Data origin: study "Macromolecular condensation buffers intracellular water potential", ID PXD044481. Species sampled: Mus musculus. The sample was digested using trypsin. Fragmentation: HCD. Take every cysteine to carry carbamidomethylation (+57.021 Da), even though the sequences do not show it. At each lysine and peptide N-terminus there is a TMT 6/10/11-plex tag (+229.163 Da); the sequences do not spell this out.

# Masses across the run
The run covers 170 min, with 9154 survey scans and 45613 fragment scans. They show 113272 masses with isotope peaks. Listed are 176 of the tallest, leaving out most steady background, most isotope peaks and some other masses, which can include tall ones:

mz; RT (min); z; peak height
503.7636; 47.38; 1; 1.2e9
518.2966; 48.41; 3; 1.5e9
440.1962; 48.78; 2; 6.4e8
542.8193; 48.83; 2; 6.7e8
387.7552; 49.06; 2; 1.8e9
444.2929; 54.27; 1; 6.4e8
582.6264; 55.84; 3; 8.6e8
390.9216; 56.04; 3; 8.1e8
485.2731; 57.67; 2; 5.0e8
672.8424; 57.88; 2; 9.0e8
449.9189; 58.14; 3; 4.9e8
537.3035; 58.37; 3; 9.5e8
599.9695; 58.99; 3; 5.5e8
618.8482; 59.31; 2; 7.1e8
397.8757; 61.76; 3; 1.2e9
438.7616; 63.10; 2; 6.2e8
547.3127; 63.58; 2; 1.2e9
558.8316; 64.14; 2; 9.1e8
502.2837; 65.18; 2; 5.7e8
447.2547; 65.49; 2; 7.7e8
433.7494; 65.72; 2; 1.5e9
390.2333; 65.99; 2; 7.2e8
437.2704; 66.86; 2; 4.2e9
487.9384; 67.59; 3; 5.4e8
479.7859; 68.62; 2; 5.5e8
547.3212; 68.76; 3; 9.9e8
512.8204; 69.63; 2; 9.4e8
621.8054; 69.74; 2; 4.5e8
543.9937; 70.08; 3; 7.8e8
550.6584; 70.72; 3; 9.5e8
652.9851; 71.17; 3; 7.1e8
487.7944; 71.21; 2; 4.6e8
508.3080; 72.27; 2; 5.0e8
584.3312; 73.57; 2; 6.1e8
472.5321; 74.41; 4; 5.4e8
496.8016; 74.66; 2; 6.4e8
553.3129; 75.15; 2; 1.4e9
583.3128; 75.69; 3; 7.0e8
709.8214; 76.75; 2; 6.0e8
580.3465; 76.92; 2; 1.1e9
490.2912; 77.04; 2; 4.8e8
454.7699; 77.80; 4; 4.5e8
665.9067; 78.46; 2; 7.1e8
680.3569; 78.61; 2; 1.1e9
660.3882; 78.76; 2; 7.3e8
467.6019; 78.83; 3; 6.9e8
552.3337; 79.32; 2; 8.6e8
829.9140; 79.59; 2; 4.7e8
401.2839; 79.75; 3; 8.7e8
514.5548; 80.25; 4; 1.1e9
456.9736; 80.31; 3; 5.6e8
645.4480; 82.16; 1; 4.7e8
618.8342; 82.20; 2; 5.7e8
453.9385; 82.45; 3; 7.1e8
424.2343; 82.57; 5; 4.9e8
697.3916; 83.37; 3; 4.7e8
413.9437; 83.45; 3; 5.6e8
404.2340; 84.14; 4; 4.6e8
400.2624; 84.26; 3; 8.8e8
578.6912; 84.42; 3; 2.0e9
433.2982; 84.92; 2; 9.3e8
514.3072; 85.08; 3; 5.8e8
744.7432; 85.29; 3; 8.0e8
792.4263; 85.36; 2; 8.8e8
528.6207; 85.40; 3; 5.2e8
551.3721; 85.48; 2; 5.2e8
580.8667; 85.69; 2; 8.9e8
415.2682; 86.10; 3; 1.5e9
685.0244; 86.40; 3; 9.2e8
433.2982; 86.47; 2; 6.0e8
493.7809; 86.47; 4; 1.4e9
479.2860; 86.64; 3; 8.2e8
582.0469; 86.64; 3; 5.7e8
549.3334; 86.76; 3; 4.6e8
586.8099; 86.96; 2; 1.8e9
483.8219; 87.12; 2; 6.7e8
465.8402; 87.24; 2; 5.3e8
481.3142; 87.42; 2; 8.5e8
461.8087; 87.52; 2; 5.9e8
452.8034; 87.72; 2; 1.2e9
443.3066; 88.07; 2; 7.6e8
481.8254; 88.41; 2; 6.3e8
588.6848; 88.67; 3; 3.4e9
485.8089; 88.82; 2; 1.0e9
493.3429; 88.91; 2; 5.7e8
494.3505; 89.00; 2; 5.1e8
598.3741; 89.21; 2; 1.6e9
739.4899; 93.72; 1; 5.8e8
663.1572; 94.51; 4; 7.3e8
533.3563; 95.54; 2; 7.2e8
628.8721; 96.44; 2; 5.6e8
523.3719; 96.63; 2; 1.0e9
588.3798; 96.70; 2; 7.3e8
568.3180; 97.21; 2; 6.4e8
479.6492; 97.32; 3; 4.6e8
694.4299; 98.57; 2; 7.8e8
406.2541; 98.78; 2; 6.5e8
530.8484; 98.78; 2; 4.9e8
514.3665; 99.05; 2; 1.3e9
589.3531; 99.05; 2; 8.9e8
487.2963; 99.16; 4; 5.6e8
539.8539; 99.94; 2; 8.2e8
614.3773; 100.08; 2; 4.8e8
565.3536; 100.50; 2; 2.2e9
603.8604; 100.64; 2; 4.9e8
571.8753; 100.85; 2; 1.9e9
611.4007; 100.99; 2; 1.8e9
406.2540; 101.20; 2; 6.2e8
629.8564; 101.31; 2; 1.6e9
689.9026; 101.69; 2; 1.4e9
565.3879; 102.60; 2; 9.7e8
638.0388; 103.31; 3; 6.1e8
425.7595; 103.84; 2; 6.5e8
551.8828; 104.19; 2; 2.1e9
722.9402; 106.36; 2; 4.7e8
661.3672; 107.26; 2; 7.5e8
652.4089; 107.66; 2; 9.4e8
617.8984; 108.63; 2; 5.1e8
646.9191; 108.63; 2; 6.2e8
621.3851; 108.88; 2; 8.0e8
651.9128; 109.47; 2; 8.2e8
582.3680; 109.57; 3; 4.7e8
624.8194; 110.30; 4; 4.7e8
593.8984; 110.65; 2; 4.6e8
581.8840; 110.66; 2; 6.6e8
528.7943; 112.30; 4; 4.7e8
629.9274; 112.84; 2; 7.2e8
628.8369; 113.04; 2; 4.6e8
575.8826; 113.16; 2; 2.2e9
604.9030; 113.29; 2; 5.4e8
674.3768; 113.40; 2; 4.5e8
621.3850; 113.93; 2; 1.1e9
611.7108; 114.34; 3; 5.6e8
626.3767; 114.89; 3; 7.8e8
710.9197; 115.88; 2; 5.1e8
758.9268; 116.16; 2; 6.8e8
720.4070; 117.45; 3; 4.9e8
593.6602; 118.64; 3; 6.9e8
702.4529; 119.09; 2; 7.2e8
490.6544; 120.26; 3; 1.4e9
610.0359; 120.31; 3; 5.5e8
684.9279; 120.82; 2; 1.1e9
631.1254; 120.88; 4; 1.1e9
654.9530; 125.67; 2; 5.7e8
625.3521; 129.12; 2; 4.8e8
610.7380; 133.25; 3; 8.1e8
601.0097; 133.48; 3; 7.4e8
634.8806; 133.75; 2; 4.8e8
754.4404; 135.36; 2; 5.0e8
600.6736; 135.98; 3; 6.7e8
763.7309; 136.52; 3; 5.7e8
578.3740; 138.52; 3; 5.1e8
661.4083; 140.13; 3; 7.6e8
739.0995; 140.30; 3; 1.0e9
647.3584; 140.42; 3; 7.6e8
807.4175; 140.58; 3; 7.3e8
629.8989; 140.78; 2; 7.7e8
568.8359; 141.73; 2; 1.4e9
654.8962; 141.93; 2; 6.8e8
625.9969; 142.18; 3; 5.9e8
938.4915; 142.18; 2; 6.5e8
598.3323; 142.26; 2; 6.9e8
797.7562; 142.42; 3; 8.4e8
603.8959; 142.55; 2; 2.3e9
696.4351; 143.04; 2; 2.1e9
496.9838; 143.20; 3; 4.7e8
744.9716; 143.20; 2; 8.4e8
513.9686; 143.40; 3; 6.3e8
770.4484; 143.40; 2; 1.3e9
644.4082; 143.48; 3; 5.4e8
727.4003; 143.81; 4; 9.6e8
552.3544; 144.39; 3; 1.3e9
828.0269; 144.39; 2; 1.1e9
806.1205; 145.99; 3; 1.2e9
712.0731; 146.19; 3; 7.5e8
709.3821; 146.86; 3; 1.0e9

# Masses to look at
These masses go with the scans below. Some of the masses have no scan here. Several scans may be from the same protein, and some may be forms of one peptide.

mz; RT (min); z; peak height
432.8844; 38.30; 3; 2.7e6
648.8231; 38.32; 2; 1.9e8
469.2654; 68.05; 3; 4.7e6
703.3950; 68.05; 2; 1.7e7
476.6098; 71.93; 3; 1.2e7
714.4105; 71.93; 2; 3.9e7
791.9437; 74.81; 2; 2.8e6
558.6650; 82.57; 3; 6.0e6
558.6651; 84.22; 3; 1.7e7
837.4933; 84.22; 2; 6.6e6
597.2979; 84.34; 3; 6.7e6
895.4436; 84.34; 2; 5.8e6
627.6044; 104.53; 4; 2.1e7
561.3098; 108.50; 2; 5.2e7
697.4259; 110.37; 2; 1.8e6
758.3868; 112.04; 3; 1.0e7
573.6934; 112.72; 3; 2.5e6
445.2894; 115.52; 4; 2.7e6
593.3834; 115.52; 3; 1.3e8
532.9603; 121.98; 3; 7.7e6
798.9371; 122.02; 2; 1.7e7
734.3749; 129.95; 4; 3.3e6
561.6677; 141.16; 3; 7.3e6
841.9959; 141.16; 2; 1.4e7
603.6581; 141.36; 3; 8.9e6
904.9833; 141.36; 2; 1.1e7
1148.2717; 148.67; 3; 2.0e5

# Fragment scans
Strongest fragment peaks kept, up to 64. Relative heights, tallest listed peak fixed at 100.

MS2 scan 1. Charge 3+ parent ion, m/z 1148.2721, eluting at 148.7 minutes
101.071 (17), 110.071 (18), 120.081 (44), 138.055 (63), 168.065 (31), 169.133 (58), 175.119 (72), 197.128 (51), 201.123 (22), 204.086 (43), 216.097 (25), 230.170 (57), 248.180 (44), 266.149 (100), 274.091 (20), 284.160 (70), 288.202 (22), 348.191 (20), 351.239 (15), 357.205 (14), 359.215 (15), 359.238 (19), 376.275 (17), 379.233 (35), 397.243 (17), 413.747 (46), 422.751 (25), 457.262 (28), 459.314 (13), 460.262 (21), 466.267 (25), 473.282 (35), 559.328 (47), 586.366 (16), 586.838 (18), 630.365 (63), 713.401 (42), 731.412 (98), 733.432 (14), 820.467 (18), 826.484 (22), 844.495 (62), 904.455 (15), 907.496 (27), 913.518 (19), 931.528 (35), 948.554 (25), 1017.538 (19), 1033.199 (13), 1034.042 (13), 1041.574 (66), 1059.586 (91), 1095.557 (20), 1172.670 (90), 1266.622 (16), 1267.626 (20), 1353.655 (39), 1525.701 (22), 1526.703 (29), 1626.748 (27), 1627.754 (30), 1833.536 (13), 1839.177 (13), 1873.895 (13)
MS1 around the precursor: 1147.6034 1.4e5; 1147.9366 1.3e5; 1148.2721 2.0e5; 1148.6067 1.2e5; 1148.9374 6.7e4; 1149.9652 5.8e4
Candidates, best first:
* EVTALTSQM[Oxidation]DM[Oxidation]LRAQVSALENKCK | about even
* EVTATLSQM[Oxidation]DM[Oxidation]LRAQVSALENKCK | less likely
Source protein: CAP-Gly domain-containing linker protein 2 (Clip2, Q9Z0H8), if the peptide is right
Fragment matches under the best match:
- 101.071: Imm-Q
- 230.170: whole tag
- 359.215: b(1)
- 376.275: y(1)
- 559.328: b(3)
- 630.365: b(4)
- 826.484: b(6)-H2O
- 844.495: b(6)
- 913.518: b(7)-H2O
- 931.528: b(7)
- 1041.574: b(8)-H2O
- 1059.586: b(8)
- 1266.622: b(21)-H2O 2+

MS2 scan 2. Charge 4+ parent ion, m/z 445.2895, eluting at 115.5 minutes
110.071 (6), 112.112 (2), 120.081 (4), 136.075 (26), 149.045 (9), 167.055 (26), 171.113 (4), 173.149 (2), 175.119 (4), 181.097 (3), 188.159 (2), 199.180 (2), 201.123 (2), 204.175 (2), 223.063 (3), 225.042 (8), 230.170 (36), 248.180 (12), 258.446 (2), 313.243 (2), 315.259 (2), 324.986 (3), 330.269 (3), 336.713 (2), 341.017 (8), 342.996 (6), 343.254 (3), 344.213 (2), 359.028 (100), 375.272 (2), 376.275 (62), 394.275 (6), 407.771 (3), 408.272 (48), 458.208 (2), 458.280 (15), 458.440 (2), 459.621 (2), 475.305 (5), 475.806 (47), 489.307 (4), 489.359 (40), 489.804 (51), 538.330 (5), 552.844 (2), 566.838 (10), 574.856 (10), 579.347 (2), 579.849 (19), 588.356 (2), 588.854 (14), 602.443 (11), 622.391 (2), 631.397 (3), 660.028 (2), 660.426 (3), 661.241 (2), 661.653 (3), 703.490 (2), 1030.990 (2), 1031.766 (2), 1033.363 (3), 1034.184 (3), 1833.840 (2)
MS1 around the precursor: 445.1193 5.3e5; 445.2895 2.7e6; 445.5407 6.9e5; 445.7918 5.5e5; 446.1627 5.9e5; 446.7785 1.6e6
Candidates, best first:
* LDKYPTLLK | almost certain
Source protein: Rho guanine nucleotide exchange factor 7 (Arhgef7, Q9ES28)
Fragment matches:
- 136.075: Imm-Y
- 230.170: whole tag
- 315.259: a(1)
- 343.254: b(1)
- 376.275: y(1)
- 408.272: b(3) 2+
- 458.280: b(2)
- 489.359: y(2)
- 489.804: b(4) 2+
- 538.330: b(5) 2+
- 579.849: b(6)-H2O 2+
- 588.854: b(6) 2+
- 602.443: y(3)
- 703.490: y(4)

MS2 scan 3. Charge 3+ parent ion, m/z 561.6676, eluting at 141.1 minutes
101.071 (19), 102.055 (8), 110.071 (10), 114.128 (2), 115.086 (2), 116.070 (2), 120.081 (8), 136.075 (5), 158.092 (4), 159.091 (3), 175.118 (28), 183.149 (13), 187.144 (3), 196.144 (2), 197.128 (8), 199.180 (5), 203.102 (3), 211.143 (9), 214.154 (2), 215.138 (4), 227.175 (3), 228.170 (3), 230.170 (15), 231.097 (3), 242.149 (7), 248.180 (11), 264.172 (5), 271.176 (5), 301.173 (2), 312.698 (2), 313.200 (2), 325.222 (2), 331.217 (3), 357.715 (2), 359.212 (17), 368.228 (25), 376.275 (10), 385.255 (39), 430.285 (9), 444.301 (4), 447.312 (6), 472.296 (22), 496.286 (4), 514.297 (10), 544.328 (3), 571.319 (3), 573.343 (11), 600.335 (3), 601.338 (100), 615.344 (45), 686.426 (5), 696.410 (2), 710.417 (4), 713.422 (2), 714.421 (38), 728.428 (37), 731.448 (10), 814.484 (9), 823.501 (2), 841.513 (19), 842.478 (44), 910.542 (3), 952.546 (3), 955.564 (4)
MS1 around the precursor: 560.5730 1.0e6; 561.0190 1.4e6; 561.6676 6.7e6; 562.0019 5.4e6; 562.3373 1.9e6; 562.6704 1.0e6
Candidates, best first:
* ELELQILTEPIR | almost certain
Source protein: Rho guanine nucleotide exchange factor 7 (Arhgef7, Q9ES28)
Fragment matches:
- 101.071: Imm-Q
- 102.055: Imm-E
- 158.092: y(1)-NH3
- 175.118: y(1)
- 183.149: internal PI-CO
- 187.144: internal LT-CO
- 197.128: internal LT-H2O
- 199.180: internal IL-CO
- 203.102: internal TE-CO
- 211.143: internal PI
- 214.154: internal LQ-CO
- 215.138: internal LT
- 227.175: internal IL
- 230.170: whole tag
- 231.097: internal TE
- 242.149: internal LQ
- 271.176: y(2)-NH3
- 331.217: a(1)
- 359.212: b(1)
- 368.228: y(3)-NH3
- 385.255: y(3)
- 444.301: a(2)
- 472.296: b(2)
- 496.286: y(4)-H2O
- 514.297: y(4)
- 573.343: a(3)
- 601.338: b(3)
- 615.344: y(5)
- 686.426: a(4)
- 696.410: b(4)-H2O
- 710.417: y(6)-H2O
- 714.421: b(4)
- 728.428: y(6)
- 814.484: a(5)
- 823.501: y(7)-H2O
- 841.513: y(7)
- 842.478: b(5)
- 952.546: y(8)-NH3
- 955.564: b(6)

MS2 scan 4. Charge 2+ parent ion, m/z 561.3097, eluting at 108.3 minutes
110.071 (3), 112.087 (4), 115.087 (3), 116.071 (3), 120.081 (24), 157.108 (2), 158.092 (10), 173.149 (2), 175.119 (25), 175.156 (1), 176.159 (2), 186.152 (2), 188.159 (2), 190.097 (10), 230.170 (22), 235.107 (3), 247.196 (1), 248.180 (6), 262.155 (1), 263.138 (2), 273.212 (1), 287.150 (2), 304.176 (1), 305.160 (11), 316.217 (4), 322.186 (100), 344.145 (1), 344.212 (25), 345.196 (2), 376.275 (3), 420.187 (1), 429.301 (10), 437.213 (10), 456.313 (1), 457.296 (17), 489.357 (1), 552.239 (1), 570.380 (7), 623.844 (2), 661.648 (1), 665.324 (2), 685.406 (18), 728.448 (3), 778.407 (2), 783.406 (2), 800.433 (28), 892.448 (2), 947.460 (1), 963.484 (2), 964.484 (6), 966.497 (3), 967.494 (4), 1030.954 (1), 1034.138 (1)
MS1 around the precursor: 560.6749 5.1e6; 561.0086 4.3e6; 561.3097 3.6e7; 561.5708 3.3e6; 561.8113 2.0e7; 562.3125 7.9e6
Candidates, best first:
* NILDDFR | almost certain
Source protein: Dolichyl-diphosphooligosaccharide--protein glycosyltransferase subunit STT3B (Stt3b, Q3TDQ1)
Fragment matches:
- 112.087: Imm-R-NH3
- 120.081: Imm-F
- 157.108: y(1)-H2O
- 158.092: y(1)-NH3
- 175.119: y(1)
- 230.170: whole tag
- 304.176: y(2)-H2O
- 305.160: y(2)-NH3
- 316.217: a(1)
- 322.186: y(2)
- 344.145: internal LDD
- 344.212: b(1)
- 420.187: y(3)-NH3
- 429.301: a(2)
- 437.213: y(3)
- 457.296: b(2)
- 552.239: y(4)
- 570.380: b(3)
- 665.324: y(5)
- 685.406: b(4)
- 778.407: y(6)
- 783.406: b(5)-NH3
- 800.433: b(5)

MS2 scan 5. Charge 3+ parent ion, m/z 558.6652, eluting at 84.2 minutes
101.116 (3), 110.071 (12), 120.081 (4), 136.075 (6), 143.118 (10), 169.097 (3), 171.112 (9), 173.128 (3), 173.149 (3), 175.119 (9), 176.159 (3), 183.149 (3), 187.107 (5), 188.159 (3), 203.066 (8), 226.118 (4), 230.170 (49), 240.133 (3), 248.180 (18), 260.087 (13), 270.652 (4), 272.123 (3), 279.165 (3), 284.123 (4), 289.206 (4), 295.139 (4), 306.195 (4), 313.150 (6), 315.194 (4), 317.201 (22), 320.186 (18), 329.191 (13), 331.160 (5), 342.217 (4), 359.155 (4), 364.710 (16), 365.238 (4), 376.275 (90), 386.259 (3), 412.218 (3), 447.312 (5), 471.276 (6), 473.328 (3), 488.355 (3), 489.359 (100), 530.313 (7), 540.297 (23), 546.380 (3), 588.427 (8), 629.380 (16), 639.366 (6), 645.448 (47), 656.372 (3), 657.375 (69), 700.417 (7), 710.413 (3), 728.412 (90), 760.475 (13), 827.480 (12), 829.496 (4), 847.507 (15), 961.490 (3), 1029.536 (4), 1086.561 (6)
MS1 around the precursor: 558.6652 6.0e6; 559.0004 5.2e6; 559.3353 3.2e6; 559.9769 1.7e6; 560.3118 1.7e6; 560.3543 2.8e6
Candidates, best first:
* SPGSVAVSN[Deamidated]GVIK | almost certain
Source protein: SEC23-interacting protein (Sec23ip, Q6NZC7)
Fragment matches:
- 143.118: internal VA-CO
- 169.097: internal SV-H2O
- 171.112: internal VA
- 187.107: internal SV
- 203.066: internal SN[Deamidated]
- 230.170: whole tag
- 260.087: internal SN[Deamidated]G
- 272.123: internal N[Deamidated]GV
- 289.206: a(1)
- 317.201: b(1)
- 359.155: internal VSN[Deamidated]G
- 376.275: y(1)
- 386.259: a(2)
- 412.218: internal PGSVA
- 471.276: b(3)
- 489.359: y(2)
- 540.297: b(4)-H2O
- 588.427: y(3)
- 629.380: a(5)
- 639.366: b(5)-H2O
- 645.448: y(4)
- 657.375: b(5)
- 700.417: a(6)
- 728.412: b(6)
- 760.475: y(5)
- 827.480: b(7)
- 829.496: y(6)-H2O
- 847.507: y(6)
- 1029.536: b(9)
- 1086.561: b(10)

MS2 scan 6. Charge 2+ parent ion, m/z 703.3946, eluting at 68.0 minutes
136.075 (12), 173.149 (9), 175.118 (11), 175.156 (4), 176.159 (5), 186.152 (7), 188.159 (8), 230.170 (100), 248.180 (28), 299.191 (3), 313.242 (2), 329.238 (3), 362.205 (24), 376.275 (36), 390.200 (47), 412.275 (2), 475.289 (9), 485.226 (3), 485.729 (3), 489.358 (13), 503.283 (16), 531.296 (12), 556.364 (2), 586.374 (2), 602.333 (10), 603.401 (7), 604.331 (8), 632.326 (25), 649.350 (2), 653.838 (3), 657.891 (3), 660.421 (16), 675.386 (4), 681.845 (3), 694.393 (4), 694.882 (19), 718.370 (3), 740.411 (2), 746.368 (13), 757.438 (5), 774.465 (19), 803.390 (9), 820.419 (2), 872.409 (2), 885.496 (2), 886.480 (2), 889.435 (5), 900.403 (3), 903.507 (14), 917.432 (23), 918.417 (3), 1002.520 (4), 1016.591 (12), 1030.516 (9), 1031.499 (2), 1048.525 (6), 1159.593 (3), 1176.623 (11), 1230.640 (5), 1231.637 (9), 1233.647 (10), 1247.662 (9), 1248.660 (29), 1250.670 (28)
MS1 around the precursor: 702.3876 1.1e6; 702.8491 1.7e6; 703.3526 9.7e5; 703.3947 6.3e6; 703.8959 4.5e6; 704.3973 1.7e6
Candidates, best first:
* CLENGNLK | almost certain
Source protein: Dehydrogenase/reductase SDR family member 7 (Dhrs7, Q9CXR1)
Fragment matches:
- 230.170: whole tag
- 362.205: a(1)
- 376.275: y(1)
- 390.200: b(1)
- 475.289: a(2)
- 489.358: y(2)
- 503.283: b(2)
- 586.374: y(3)-NH3
- 603.401: y(3)
- 604.331: a(3)
- 632.326: b(3)
- 660.421: y(4)
- 694.393: prec-H2O 2+
- 694.882: prec-NH3 2+
- 718.370: a(4)
- 746.368: b(4)
- 757.438: y(5)-NH3
- 774.465: y(5)
- 803.390: b(5)
- 885.496: y(6)-H2O
- 886.480: y(6)-NH3
- 889.435: a(6)
- 900.403: b(6)-NH3
- 903.507: y(6)
- 917.432: b(6)
- 1002.520: a(7)
- 1016.591: y(7)
- 1030.516: b(7)

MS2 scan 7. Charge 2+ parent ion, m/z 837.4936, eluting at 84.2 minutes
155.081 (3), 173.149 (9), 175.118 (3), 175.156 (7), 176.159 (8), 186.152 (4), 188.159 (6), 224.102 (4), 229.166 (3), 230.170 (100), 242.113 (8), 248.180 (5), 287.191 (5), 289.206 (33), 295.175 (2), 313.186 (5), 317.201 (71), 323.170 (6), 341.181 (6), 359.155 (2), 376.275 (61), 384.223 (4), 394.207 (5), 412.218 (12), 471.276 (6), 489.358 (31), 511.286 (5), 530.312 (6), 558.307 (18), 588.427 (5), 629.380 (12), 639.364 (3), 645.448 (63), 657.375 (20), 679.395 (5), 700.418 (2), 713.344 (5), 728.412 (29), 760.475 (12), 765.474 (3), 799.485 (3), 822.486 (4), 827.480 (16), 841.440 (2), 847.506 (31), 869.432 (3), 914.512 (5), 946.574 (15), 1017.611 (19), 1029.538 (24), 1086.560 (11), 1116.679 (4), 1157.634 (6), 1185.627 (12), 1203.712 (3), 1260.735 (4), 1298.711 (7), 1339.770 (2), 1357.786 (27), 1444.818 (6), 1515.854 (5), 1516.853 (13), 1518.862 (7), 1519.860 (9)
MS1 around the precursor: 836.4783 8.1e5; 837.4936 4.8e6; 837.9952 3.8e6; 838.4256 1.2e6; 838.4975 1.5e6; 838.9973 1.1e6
Same neutral mass as scan 5, at another charge and at about the same time. Recurring here: that scan's b(9), b(10), y(1), y(2), y(3), y(4), y(5) and y(6).
Candidates, best first:
* SPGSVAVSN[Deamidated]GVIK | almost certain
Source protein: SEC23-interacting protein (Sec23ip, Q6NZC7)
Fragment matches:
- 155.081: internal PG
- 224.102: internal PGS-H2O
- 230.170: whole tag
- 242.113: internal PGS
- 289.206: a(1)
- 317.201: b(1)
- 341.181: internal PGSV
- 359.155: internal VSN[Deamidated]G
- 376.275: y(1)
- 412.218: internal PGSVA
- 471.276: b(3)
- 489.358: y(2)
- 511.286: internal PGSVAV
- 530.312: a(4)
- 558.307: b(4)
- 588.427: y(3)
- 629.380: a(5)
- 639.364: b(5)-H2O
- 645.448: y(4)
- 657.375: b(5)
- 679.395: y(12) 2+
- 700.418: a(6)
- 728.412: b(6)
- 760.475: y(5)
- 799.485: a(7)
- 827.480: b(7)
- 847.506: y(6)
- 914.512: b(8)
- 946.574: y(7)
- 1017.611: y(8)
- 1029.538: b(9)
- 1086.560: b(10)
- 1116.679: y(9)
- 1157.634: a(11)
- 1185.627: b(11)
- 1203.712: y(10)
- 1260.735: y(11)
- 1298.711: b(12)
- 1339.770: y(12)-H2O
- 1357.786: y(12)

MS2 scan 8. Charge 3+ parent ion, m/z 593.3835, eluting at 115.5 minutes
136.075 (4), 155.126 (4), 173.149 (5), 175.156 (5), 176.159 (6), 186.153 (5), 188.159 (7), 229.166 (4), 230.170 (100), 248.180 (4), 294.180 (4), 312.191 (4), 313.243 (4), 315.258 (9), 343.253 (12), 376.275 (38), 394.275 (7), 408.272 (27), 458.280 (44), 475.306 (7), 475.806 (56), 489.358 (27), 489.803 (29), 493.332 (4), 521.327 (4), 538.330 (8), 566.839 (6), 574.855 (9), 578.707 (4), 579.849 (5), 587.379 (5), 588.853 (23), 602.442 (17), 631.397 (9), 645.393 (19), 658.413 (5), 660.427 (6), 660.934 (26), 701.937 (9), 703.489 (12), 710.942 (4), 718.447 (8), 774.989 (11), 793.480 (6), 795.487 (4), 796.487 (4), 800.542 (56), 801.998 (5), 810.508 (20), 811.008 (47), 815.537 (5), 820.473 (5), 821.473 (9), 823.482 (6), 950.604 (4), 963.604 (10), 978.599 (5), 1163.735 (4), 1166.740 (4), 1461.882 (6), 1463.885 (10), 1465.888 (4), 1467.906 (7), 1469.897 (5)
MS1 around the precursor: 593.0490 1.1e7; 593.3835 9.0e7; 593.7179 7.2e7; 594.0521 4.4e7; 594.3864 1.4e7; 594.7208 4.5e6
Same neutral mass as scan 2, in a different charge state and at about the same time. The peaks in common include that scan's b(3) 2+, b(4) 2+, b(5) 2+, b(6) 2+, y(1), y(2), y(3) and y(4).
Candidates, best first:
* LDKYPTLLK | almost certain
Source protein: Rho guanine nucleotide exchange factor 7 (Arhgef7, Q9ES28)
Fragment matches:
- 136.075: Imm-Y
- 230.170: whole tag
- 294.180: internal PTL-H2O
- 312.191: internal PTL
- 315.258: a(1)
- 343.253: b(1)
- 376.275: y(1)
- 408.272: b(3) 2+
- 458.280: b(2)
- 489.358: y(2)
- 489.803: b(4) 2+
- 493.332: internal KY-CO
- 521.327: internal KY
- 538.330: b(5) 2+
- 579.849: b(6)-H2O 2+
- 587.379: prec-H2O 3+
- 588.853: b(6) 2+
- 602.442: y(3)
- 645.393: b(7) 2+
- 660.934: y(7) 2+
- 701.937: b(8) 2+
- 703.489: y(4)
- 718.447: y(8) 2+
- 800.542: y(5)
- 815.537: b(3)
- 950.604: a(4)
- 963.604: y(6)
- 978.599: b(4)

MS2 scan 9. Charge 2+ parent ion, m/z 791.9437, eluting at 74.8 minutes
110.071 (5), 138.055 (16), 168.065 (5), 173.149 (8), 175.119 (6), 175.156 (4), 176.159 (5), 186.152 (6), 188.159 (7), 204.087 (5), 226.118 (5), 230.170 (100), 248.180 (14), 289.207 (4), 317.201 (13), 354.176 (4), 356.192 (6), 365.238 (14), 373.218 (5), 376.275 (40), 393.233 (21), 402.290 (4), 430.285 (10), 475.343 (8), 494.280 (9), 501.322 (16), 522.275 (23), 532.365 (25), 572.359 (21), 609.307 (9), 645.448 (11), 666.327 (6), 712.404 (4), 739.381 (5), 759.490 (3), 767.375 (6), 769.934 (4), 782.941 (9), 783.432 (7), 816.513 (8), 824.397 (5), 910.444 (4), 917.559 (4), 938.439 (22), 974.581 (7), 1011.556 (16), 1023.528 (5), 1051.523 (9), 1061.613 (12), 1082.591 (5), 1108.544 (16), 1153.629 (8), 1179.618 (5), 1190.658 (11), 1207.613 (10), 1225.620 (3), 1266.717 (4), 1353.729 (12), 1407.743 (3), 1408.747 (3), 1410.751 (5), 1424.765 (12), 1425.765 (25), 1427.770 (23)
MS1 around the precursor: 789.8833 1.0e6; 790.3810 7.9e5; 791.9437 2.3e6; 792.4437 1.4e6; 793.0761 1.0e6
Candidates, best first:
* YESGTGNLGVK | almost certain
Source protein: Uncharacterized protein C1orf50 homolog (Q5EBG8)
Fragment matches:
- 230.170: whole tag
- 365.238: a(1)
- 376.275: y(1)
- 393.233: b(1)
- 475.343: y(2)
- 494.280: a(2)
- 522.275: b(2)
- 532.365: y(3)
- 609.307: b(3)
- 645.448: y(4)
- 666.327: b(4)
- 739.381: a(5)
- 759.490: y(5)
- 767.375: b(5)
- 782.941: prec-H2O 2+
- 783.432: prec-NH3 2+
- 816.513: y(6)
- 824.397: b(6)
- 910.444: a(7)
- 917.559: y(7)
- 938.439: b(7)
- 974.581: y(8)
- 1023.528: a(8)
- 1051.523: b(8)
- 1061.613: y(9)
- 1108.544: b(9)
- 1179.618: a(10)
- 1190.658: y(10)
- 1207.613: b(10)
Likely interfering peptide: SLAAPQQATLPTR (2+, m/z 791.95): y(1) 175.119, y(3) 373.218, b(2) 430.285, b(3) 501.322, b(4) 572.359, y(9) 1011.556, y(10) 1082.591, y(11) 1153.629, y(12) 1266.717

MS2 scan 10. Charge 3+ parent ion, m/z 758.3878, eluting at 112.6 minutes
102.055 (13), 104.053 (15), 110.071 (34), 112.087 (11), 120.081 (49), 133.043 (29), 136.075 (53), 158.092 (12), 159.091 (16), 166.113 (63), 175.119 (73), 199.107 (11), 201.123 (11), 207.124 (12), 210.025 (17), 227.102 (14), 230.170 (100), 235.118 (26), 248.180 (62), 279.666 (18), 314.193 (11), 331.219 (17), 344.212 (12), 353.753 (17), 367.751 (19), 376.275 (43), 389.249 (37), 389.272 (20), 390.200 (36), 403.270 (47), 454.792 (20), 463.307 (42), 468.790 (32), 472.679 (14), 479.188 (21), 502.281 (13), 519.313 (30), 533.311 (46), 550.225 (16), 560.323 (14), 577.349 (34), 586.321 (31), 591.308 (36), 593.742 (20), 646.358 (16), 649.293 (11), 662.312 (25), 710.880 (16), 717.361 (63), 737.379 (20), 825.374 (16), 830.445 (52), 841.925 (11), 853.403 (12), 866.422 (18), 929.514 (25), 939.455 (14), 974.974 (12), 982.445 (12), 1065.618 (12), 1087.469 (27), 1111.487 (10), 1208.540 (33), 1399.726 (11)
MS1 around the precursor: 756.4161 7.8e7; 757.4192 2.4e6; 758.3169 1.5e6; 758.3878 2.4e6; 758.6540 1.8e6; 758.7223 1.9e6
Candidates, best first:
* KFAMEPEEFDSDTLR | almost certain
Source protein: Protein disulfide-isomerase A4 (Pdia4, P08003)
Fragment matches:
- 102.055: Imm-E
- 104.053: Imm-M
- 112.087: Imm-R-NH3
- 120.081: Imm-F
- 158.092: y(1)-NH3
- 175.119: y(1)
- 230.170: whole tag
- 367.751: b(2) 2+
- 389.249: y(3)
- 403.270: b(3) 2+
- 468.790: b(4) 2+
- 533.311: b(5) 2+
- 591.308: y(5)
- 646.358: b(7) 2+
- 710.880: b(8) 2+
- 841.925: b(10) 2+
- 853.403: y(7)
- 982.445: y(8)
- 1065.618: b(5)
- 1111.487: y(9)
- 1208.540: y(10)

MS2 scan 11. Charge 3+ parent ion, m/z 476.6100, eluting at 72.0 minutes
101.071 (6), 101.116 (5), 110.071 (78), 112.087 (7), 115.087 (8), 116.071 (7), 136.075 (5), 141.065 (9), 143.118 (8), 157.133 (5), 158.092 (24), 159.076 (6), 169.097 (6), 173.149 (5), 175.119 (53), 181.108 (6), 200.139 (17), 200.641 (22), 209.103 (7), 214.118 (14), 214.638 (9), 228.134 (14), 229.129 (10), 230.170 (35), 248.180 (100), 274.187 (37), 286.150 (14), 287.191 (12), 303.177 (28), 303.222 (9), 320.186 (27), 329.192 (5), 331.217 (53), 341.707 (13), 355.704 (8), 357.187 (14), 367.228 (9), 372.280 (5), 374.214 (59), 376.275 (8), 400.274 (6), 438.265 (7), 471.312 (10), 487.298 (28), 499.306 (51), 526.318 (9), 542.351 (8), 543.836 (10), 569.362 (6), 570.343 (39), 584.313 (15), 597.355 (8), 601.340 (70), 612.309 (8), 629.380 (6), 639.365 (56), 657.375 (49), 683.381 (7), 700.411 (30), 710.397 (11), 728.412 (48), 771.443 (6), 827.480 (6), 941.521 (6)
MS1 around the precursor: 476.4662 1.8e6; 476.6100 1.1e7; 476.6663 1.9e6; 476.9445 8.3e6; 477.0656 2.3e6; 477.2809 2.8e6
Candidates, best first:
* TPAASAVNLAGAR | almost certain
Source protein: Serine/arginine repetitive matrix protein 2 (Srrm2, Q8BTI8)
Fragment matches:
- 112.087: Imm-R-NH3
- 141.065: internal AS-H2O
- 158.092: y(1)-NH3
- 159.076: internal AS
- 169.097: internal PA
- 175.119: y(1)
- 200.139: internal NL-CO
- 214.118: internal VN
- 228.134: internal NL
- 229.129: y(2)-NH3
- 230.170: whole tag
- 286.150: y(3)-NH3
- 303.177: y(3)
- 303.222: a(1)
- 331.217: b(1)
- 357.187: y(4)-NH3
- 374.214: y(4)
- 400.274: a(2)
- 471.312: a(3)
- 487.298: y(5)
- 499.306: b(3)
- 542.351: a(4)
- 570.343: b(4)
- 584.313: y(6)-NH3
- 601.340: y(6)
- 629.380: a(5)
- 639.365: b(5)-H2O
- 657.375: b(5)
- 683.381: y(7)-NH3
- 700.411: y(7)
- 710.397: b(6)-H2O
- 728.412: b(6)
- 771.443: y(8)
- 827.480: b(7)
- 941.521: b(8)

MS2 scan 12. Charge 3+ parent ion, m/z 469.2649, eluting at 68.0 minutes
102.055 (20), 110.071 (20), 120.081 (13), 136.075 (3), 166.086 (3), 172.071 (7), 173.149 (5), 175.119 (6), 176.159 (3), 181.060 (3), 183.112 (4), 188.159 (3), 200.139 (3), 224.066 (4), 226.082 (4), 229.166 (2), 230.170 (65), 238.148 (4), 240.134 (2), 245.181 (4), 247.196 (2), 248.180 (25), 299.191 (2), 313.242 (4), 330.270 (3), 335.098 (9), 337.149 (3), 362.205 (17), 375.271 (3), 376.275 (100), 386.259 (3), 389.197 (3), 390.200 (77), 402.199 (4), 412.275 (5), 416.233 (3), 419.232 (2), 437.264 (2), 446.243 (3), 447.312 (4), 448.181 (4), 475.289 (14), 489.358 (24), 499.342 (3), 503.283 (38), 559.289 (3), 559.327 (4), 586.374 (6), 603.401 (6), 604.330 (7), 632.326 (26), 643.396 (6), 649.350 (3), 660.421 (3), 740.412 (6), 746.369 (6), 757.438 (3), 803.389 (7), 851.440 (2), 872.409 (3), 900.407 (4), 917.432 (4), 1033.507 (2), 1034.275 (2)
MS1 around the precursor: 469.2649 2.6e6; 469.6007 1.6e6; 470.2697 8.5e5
Same neutral mass as scan 6, at another charge and at about the same time. Recurring here: scan 6's b(3), b(4), b(5), b(6), y(1), y(2), y(3) and y(4).
Candidates, best first:
* CLENGNLK | almost certain
Source protein: Dehydrogenase/reductase SDR family member 7 (Dhrs7, Q9CXR1)
Fragment matches:
- 102.055: Imm-E
- 172.071: internal NG
- 230.170: whole tag
- 245.181: y(2) 2+
- 362.205: a(1)
- 376.275: y(1)
- 390.200: b(1)
- 475.289: a(2)
- 489.358: y(2)
- 503.283: b(2)
- 586.374: y(3)-NH3
- 603.401: y(3)
- 604.330: a(3)
- 632.326: b(3)
- 643.396: y(4)-NH3
- 660.421: y(4)
- 746.369: b(4)
- 757.438: y(5)-NH3
- 803.389: b(5)
- 900.407: b(6)-NH3
- 917.432: b(6)

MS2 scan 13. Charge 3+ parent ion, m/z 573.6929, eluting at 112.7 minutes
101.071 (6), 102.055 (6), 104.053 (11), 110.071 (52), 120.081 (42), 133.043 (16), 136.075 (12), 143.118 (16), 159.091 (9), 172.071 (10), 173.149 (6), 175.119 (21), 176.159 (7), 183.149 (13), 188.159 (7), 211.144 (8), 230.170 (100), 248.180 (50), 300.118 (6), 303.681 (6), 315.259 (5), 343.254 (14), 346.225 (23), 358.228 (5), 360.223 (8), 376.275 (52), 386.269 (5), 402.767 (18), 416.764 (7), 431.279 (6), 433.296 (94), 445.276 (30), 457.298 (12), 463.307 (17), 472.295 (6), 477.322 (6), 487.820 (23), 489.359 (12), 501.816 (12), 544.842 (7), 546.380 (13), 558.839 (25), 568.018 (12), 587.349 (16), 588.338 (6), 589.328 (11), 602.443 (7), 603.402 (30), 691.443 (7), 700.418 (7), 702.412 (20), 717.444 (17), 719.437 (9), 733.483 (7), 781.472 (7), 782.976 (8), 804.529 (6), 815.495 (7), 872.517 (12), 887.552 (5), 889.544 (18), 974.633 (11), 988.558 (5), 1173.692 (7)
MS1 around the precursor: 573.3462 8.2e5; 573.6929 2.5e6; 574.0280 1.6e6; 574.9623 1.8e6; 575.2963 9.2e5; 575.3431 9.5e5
Candidates, best first:
* RYGLIGLNGIGK | almost certain
Source protein: ATP-binding cassette sub-family F member 2 (Abcf2, Q99LE6)
Fragment matches:
- 136.075: Imm-Y
- 172.071: internal NG
- 230.170: whole tag
- 303.681: b(3) 2+
- 360.223: b(4) 2+
- 376.275: y(1)
- 386.269: b(1)
- 416.764: b(5) 2+
- 433.296: y(2)
- 445.276: b(6) 2+
- 501.816: b(7) 2+
- 546.380: y(3)
- 558.839: b(8) 2+
- 568.018: prec-NH3 3+
- 587.349: b(9) 2+
- 589.328: b(3)-NH3
- 603.402: y(4)
- 691.443: a(4)
- 700.418: y(5)-NH3
- 702.412: b(4)-NH3
- 717.444: y(5)
- 719.437: b(4)
- 815.495: b(5)-NH3
- 872.517: b(6)-NH3
- 887.552: y(7)
- 889.544: b(6)
- 1173.692: b(9)

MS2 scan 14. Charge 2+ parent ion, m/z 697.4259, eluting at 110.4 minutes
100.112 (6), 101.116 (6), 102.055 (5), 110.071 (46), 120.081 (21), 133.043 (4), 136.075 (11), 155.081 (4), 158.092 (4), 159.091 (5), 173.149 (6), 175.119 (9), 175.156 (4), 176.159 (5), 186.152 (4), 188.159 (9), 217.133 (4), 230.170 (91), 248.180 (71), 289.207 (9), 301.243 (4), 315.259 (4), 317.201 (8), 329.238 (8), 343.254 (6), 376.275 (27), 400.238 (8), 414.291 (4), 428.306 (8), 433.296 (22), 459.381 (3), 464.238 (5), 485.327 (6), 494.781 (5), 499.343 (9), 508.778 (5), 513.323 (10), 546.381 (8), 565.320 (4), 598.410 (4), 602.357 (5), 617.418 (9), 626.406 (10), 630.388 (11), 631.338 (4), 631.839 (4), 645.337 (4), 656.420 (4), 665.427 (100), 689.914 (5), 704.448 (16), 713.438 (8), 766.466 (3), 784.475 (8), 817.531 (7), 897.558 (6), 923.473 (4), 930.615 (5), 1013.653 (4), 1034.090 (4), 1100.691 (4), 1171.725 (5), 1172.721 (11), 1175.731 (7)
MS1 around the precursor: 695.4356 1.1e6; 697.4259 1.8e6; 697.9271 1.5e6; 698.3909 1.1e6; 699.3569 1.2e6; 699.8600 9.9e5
Candidates, best first:
* SM[Oxidation]LLSAIGK | almost certain
Source protein: ATP-binding cassette sub-family F member 2 (Abcf2, Q99LE6)
Fragment matches:
- 230.170: whole tag
- 289.207: a(1)
- 317.201: b(1)
- 376.275: y(1)
- 400.238: b(2)-CH4SO
- 433.296: y(2)
- 464.238: b(2)
- 513.323: b(3)-CH4SO
- 546.381: y(3)
- 617.418: y(4)
- 626.406: b(4)-CH4SO
- 665.427: prec-CH4SO 2+
- 704.448: y(5)
- 713.438: b(5)-CH4SO
- 784.475: b(6)-CH4SO
- 817.531: y(6)
- 897.558: b(7)-CH4SO
- 930.615: y(7)
- 1013.653: y(8)-CH4SO

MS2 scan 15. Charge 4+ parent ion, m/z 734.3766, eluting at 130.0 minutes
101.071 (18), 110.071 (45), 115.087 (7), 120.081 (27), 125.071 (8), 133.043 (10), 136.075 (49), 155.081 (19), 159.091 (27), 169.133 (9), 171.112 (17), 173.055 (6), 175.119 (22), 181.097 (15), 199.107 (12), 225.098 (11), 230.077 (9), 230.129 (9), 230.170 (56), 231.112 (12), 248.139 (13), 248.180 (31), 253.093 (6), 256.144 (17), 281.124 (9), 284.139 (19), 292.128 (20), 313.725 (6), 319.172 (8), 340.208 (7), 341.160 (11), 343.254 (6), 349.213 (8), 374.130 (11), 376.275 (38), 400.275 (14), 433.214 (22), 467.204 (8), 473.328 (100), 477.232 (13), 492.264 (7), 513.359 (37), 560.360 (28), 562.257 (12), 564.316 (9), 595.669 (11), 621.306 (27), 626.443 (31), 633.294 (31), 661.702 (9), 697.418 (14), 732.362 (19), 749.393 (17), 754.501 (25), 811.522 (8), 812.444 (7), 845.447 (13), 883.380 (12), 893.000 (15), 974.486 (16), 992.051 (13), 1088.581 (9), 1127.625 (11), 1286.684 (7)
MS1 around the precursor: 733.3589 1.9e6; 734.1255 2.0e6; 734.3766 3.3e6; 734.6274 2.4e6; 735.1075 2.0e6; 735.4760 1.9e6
Candidates, best first: unknown

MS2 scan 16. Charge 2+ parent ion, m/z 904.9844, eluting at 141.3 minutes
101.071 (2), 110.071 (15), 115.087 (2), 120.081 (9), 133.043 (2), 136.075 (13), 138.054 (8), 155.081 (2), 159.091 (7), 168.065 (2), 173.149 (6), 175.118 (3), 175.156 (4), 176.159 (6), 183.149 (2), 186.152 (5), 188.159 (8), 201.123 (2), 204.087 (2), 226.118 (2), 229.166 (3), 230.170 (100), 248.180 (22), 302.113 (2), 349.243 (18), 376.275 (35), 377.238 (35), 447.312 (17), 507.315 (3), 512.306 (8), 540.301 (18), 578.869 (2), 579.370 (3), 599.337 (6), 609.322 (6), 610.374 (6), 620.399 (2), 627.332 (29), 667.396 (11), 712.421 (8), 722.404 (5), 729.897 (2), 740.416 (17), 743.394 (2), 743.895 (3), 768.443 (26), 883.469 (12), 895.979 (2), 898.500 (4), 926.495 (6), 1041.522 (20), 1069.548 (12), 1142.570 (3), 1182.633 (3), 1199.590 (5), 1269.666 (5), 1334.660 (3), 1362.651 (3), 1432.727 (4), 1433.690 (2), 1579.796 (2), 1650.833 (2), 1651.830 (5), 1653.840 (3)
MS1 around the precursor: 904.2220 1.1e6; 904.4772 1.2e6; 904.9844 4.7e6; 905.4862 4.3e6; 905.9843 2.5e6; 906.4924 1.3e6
Candidates, best first:
* FYSLWDTGYAK | almost certain
Source protein: Dolichyl-diphosphooligosaccharide--protein glycosyltransferase subunit STT3B (Stt3b, Q3TDQ1)
Fragment matches:
- 120.081: Imm-F
- 136.075: Imm-Y
- 159.091: Imm-W
- 201.123: internal SL
- 230.170: whole tag
- 302.113: internal WD
- 349.243: a(1)
- 376.275: y(1)
- 377.238: b(1)
- 447.312: y(2)
- 512.306: a(2)
- 540.301: b(2)
- 599.337: a(3)
- 609.322: b(3)-H2O
- 610.374: y(3)
- 627.332: b(3)
- 667.396: y(4)
- 712.421: a(4)
- 722.404: b(4)-H2O
- 740.416: b(4)
- 768.443: y(5)
- 883.469: y(6)
- 895.979: prec-H2O 2+
- 898.500: a(5)
- 926.495: b(5)
- 1041.522: b(6)
- 1069.548: y(7)
- 1142.570: b(7)
- 1182.633: y(8)
- 1199.590: b(8)
- 1269.666: y(9)
- 1334.660: a(9)
- 1362.651: b(9)
- 1432.727: y(10)
- 1433.690: b(10)

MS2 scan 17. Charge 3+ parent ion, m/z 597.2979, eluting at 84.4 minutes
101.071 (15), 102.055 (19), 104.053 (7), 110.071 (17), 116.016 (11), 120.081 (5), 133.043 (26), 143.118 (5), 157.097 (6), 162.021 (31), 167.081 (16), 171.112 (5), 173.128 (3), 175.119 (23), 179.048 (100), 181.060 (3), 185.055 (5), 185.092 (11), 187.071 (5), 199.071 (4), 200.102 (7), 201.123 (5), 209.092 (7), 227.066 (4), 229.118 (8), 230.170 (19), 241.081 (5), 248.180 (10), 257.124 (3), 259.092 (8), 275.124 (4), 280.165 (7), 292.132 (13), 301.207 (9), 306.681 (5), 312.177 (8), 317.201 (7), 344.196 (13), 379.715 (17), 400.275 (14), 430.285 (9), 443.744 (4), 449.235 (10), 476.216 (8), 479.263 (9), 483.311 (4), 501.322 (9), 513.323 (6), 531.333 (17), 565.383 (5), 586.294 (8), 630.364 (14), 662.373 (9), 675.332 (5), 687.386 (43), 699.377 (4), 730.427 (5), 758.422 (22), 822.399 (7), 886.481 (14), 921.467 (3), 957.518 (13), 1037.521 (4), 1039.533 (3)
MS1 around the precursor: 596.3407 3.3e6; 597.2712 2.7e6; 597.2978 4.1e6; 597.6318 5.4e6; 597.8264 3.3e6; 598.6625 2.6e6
Candidates, best first:
* AVTEGAQAVEEPSIC | almost certain
Source protein: NADH-ubiquinone oxidoreductase 75 kDa subunit, mitochondrial (Ndufs1, Q91VD9)
Fragment matches:
- 101.071: Imm-Q
- 102.055: Imm-E
- 133.043: Imm-C(cam)
- 179.048: y(1)
- 230.170: whole tag
- 257.124: internal GAQ
- 292.132: y(2)
- 301.207: b(1)
- 400.275: b(2)
- 476.216: y(4)
- 483.311: b(3)-H2O
- 501.322: b(3)
- 630.364: b(4)
- 687.386: b(5)
- 730.427: a(6)
- 758.422: b(6)
- 886.481: b(7)
- 957.518: b(8)

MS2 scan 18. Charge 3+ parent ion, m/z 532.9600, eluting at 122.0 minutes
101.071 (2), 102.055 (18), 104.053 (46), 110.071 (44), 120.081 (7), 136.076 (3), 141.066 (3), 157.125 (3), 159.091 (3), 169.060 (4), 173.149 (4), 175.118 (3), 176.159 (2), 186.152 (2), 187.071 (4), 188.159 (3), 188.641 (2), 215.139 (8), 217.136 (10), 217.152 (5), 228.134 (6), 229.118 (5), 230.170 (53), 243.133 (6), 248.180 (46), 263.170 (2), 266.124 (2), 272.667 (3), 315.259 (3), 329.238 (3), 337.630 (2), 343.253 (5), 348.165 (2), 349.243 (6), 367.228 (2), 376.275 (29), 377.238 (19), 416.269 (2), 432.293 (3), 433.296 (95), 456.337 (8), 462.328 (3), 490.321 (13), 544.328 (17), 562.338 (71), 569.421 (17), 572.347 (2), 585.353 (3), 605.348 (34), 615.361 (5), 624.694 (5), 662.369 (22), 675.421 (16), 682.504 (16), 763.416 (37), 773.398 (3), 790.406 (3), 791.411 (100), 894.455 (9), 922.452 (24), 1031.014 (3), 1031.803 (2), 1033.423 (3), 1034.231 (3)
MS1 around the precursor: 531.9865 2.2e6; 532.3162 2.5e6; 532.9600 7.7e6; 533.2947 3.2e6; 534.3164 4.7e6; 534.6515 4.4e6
Candidates, best first:
* FIDGEMLEGK | almost certain
Source protein: Histone-lysine N-methyltransferase SETD7 (Setd7, Q8VHL1)
Fragment matches:
- 102.055: Imm-E
- 104.053: Imm-M
- 120.081: Imm-F
- 169.060: internal GE-H2O
- 187.071: internal GE
- 188.641: y(1) 2+
- 215.139: internal LE-CO
- 217.152: y(2) 2+
- 229.118: internal ID
- 230.170: whole tag
- 243.133: internal LE
- 272.667: y(3)-H2O 2+
- 349.243: a(1)
- 376.275: y(1)
- 377.238: b(1)
- 416.269: y(2)-NH3
- 433.296: y(2)
- 462.328: a(2)
- 490.321: b(2)
- 544.328: y(3)-H2O
- 562.338: y(3)
- 605.348: b(3)
- 662.369: b(4)
- 675.421: y(4)
- 763.416: a(5)
- 773.398: b(5)-H2O
- 791.411: b(5)
- 894.455: a(6)
- 922.452: b(6)

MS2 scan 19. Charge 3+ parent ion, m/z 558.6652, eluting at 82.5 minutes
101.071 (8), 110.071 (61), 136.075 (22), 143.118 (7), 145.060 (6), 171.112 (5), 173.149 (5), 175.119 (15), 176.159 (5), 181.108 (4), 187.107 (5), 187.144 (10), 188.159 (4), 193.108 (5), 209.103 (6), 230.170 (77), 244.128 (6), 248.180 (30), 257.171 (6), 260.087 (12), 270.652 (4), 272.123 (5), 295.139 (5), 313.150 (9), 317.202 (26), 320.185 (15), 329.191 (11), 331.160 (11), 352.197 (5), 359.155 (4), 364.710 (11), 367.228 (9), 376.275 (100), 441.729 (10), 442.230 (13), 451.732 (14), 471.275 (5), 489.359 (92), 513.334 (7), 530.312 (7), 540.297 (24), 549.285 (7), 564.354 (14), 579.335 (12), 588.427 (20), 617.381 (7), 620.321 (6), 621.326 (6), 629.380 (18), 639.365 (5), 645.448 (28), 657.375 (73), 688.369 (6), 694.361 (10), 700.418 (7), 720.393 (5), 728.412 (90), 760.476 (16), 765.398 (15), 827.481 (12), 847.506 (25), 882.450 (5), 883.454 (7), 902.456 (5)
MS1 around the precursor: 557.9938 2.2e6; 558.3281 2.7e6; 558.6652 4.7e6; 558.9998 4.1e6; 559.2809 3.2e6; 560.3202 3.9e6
The same precursor as scan 5, but 2 min earlier. Shared peaks include scan 5's b(6), b(7), y(1), y(2), y(3), y(4), y(5) and y(6).
Candidates, best first:
* SPGSVAVSN[Deamidated]GVIK | almost certain
Source protein: SEC23-interacting protein (Sec23ip, Q6NZC7)
Fragment matches:
- 143.118: internal VA-CO
- 145.060: internal GS
- 171.112: internal VA
- 187.107: internal SV
- 230.170: whole tag
- 244.128: internal GSV
- 260.087: internal SN[Deamidated]G
- 272.123: internal N[Deamidated]GV
- 317.202: b(1)
- 359.155: internal VSN[Deamidated]G
- 376.275: y(1)
- 471.275: b(3)
- 489.359: y(2)
- 540.297: b(4)-H2O
- 588.427: y(3)
- 629.380: a(5)
- 639.365: b(5)-H2O
- 645.448: y(4)
- 657.375: b(5)
- 700.418: a(6)
- 728.412: b(6)
- 760.476: y(5)
- 827.481: b(7)
- 847.506: y(6)

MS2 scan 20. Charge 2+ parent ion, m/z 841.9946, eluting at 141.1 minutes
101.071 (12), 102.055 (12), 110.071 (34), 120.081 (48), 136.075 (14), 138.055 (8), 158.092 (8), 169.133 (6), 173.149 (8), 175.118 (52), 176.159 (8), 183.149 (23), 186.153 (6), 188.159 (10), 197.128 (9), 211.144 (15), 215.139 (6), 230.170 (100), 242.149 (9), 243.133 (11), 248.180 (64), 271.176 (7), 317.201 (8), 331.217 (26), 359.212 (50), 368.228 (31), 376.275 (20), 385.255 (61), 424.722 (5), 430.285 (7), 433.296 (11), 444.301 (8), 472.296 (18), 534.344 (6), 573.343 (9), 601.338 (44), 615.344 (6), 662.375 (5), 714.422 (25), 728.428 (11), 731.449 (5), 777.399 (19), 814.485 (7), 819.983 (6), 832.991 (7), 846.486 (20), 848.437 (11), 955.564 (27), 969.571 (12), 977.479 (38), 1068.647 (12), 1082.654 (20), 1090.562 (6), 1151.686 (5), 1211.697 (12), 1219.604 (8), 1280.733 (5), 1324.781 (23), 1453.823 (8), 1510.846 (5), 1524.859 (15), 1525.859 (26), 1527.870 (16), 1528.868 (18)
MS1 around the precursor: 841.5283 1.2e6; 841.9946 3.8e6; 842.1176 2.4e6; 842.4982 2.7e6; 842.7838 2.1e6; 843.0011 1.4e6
Same neutral mass as scan 3, in a different charge state and at about the same time. The peaks in common include scan 3's b(2), b(3), b(4), b(6), y(1), y(3), y(5) and y(6).
Candidates, best first:
* ELELQILTEPIR | almost certain
Source protein: Rho guanine nucleotide exchange factor 7 (Arhgef7, Q9ES28)
Fragment matches:
- 101.071: Imm-Q
- 102.055: Imm-E
- 158.092: y(1)-NH3
- 175.118: y(1)
- 183.149: internal PI-CO
- 197.128: internal LT-H2O
- 211.144: internal PI
- 215.139: internal LT
- 230.170: whole tag
- 242.149: internal LQ
- 243.133: internal LE
- 271.176: y(2)-NH3
- 331.217: a(1)
- 359.212: b(1)
- 368.228: y(3)-NH3
- 385.255: y(3)
- 444.301: a(2)
- 472.296: b(2)
- 573.343: a(3)
- 601.338: b(3)
- 615.344: y(5)
- 714.422: b(4)
- 728.428: y(6)
- 832.991: prec-H2O 2+
- 955.564: b(6)
- 969.571: y(8)
- 1068.647: b(7)
- 1082.654: y(9)
- 1151.686: b(8)-H2O
- 1211.697: y(10)
- 1280.733: b(9)-H2O
- 1324.781: y(11)
Likely interfering peptide: VTTMDAELEFAIQPNTTGK (3+, m/z 842.12): y(1) 376.275, b(2) 430.285, y(2) 433.296, y(3) 534.344, b(4) 662.375, b(5) 777.399, y(6) 846.486, b(6) 848.437, b(7) 977.479, b(8) 1090.562, b(9) 1219.604

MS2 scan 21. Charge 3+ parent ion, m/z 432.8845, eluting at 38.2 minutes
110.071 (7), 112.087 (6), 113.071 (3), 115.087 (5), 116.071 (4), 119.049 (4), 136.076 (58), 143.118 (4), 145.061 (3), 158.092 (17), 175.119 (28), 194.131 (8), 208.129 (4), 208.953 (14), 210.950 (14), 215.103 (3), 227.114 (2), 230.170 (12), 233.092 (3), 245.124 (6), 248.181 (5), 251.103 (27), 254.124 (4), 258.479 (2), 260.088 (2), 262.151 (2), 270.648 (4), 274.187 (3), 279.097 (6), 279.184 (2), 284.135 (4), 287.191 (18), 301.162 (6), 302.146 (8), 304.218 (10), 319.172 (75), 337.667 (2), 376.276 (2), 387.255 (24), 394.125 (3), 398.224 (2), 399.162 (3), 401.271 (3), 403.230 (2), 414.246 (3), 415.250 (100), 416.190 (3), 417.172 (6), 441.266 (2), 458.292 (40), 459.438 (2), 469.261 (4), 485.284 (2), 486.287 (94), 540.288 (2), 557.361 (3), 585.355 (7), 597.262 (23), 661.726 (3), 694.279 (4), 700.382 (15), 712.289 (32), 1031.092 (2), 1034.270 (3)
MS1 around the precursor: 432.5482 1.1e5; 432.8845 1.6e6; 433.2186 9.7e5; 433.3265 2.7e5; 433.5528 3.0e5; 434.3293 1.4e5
Candidates, best first:
* GQAVDYDGSR | almost certain
Source protein: Protein disulfide-isomerase A4 (Pdia4, P08003)
Fragment matches:
- 112.087: Imm-R-NH3
- 136.076: Imm-Y
- 145.061: internal GS
- 158.092: y(1)-NH3
- 175.119: y(1)
- 215.103: internal VD
- 230.170: whole tag
- 245.124: y(2)-NH3
- 251.103: internal DY-CO
- 260.088: internal DGS
- 262.151: y(2)
- 279.097: internal DY
- 287.191: b(1)
- 301.162: y(3)-H2O
- 302.146: y(3)-NH3
- 319.172: y(3)
- 387.255: a(2)
- 394.125: internal DYD
- 398.224: b(2)-NH3
- 415.250: b(2)
- 416.190: y(4)-H2O
- 417.172: y(4)-NH3
- 458.292: a(3)
- 469.261: b(3)-NH3
- 486.287: b(3)
- 557.361: a(4)
- 585.355: b(4)
- 597.262: y(5)
- 694.279: y(6)-H2O
- 700.382: b(5)
- 712.289: y(6)

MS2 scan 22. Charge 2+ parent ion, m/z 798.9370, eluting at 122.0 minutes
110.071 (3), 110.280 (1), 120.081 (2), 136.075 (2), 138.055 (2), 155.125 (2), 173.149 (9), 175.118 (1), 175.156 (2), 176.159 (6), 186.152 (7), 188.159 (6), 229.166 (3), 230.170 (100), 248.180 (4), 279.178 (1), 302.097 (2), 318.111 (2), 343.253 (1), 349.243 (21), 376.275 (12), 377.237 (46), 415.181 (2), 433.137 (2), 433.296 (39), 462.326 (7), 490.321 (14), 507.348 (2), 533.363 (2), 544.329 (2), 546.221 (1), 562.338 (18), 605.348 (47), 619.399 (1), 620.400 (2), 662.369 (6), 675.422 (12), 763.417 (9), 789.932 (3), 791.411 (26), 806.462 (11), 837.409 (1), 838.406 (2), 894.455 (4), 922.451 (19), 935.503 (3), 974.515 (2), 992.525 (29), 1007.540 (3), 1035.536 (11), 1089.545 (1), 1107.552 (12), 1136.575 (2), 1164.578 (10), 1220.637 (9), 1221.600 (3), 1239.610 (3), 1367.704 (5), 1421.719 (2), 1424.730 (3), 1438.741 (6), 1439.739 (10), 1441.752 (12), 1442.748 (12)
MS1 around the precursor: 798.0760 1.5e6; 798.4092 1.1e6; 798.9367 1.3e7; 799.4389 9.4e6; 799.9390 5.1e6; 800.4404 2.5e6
The same neutral mass as scan 18, at another charge and at about the same time. Recurring here: that scan's b(3), b(4), b(5), b(6), y(1), y(2), y(3) and y(4).
Candidates, best first:
* FIDGEMLEGK | almost certain
Source protein: Histone-lysine N-methyltransferase SETD7 (Setd7, Q8VHL1)
Fragment matches:
- 120.081: Imm-F
- 230.170: whole tag
- 302.097: internal DGE
- 318.111: internal GEM
- 349.243: a(1)
- 376.275: y(1)
- 377.237: b(1)
- 415.181: internal IDGE
- 433.137: internal DGEM
- 433.296: y(2)
- 462.326: a(2)
- 490.321: b(2)
- 544.329: y(3)-H2O
- 562.338: y(3)
- 605.348: b(3)
- 662.369: b(4)
- 675.422: y(4)
- 763.417: a(5)
- 789.932: prec-H2O 2+
- 791.411: b(5)
- 806.462: y(5)
- 894.455: a(6)
- 922.451: b(6)
- 935.503: y(6)
- 974.515: y(7)-H2O
- 992.525: y(7)
- 1007.540: a(7)
- 1035.536: b(7)
- 1089.545: y(8)-H2O
- 1107.552: y(8)
- 1136.575: a(8)
- 1164.578: b(8)
- 1220.637: y(9)
- 1221.600: b(9)

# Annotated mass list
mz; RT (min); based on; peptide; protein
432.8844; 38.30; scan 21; GQAVDYDGSR; Pdia4
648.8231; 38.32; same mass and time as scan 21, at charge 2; GQAVDYDGSR; Pdia4
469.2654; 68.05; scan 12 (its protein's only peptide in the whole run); CLENGNLK; Dhrs7 (rests on one peptide)
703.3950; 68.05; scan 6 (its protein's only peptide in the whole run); CLENGNLK; Dhrs7 (rests on one peptide)
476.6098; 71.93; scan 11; TPAASAVNLAGAR; Srrm2
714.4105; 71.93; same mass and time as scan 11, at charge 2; TPAASAVNLAGAR; Srrm2
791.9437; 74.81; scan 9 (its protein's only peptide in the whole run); YESGTGNLGVK; Uncharacterized protein C1orf50 homolog (Q5EBG8) (rests on one peptide)
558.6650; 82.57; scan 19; SPGSVAVSN[Deamidated]GVIK; Sec23ip
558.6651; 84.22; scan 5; SPGSVAVSN[Deamidated]GVIK; Sec23ip
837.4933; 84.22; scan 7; SPGSVAVSN[Deamidated]GVIK; Sec23ip
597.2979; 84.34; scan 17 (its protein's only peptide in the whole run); AVTEGAQAVEEPSIC; Ndufs1 (rests on one peptide)
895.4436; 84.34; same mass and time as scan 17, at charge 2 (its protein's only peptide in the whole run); AVTEGAQAVEEPSIC; Ndufs1 (rests on one peptide)
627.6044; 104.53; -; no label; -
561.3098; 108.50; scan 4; NILDDFR; Stt3b
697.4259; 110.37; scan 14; SM[Oxidation]LLSAIGK; Abcf2
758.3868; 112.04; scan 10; KFAMEPEEFDSDTLR; Pdia4
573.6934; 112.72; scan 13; RYGLIGLNGIGK; Abcf2
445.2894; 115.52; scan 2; LDKYPTLLK; Arhgef7
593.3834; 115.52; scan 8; LDKYPTLLK; Arhgef7
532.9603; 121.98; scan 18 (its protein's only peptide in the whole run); FIDGEMLEGK; Setd7 (rests on one peptide)
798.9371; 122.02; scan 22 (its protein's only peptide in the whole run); FIDGEMLEGK; Setd7 (rests on one peptide)
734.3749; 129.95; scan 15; no label; -
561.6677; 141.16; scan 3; ELELQILTEPIR; Arhgef7
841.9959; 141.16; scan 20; ELELQILTEPIR; Arhgef7
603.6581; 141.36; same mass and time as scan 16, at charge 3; FYSLWDTGYAK; Stt3b
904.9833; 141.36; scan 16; FYSLWDTGYAK; Stt3b
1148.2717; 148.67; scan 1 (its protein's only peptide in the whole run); EVTALTSQM[Oxidation]DM[Oxidation]LRAQVSALENKCK (uncertain); Clip2, if the peptide is right (rests on one peptide)

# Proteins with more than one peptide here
- Scans 2, 3, 8 and 20: 2 peptides of Rho guanine nucleotide exchange factor 7 (Arhgef7, Q9ES28). These scans cover residues 389-397 and 435-446 of its 862 residues.
- Scans 4 and 16: 2 peptides of Dolichyl-diphosphooligosaccharide--protein glycosyltransferase subunit STT3B (Stt3b, Q3TDQ1). These scans cover residues 381-391 and 576-582 of its 823 residues.
- Scans 10 and 21: 2 peptides of Protein disulfide-isomerase A4 (Pdia4, P08003). These scans cover residues 139-148 and 478-492 of its 638 residues.
- Scans 13 and 14: 2 peptides of ATP-binding cassette sub-family F member 2 (Abcf2, Q99LE6). These scans cover residues 118-138 of its 628 residues.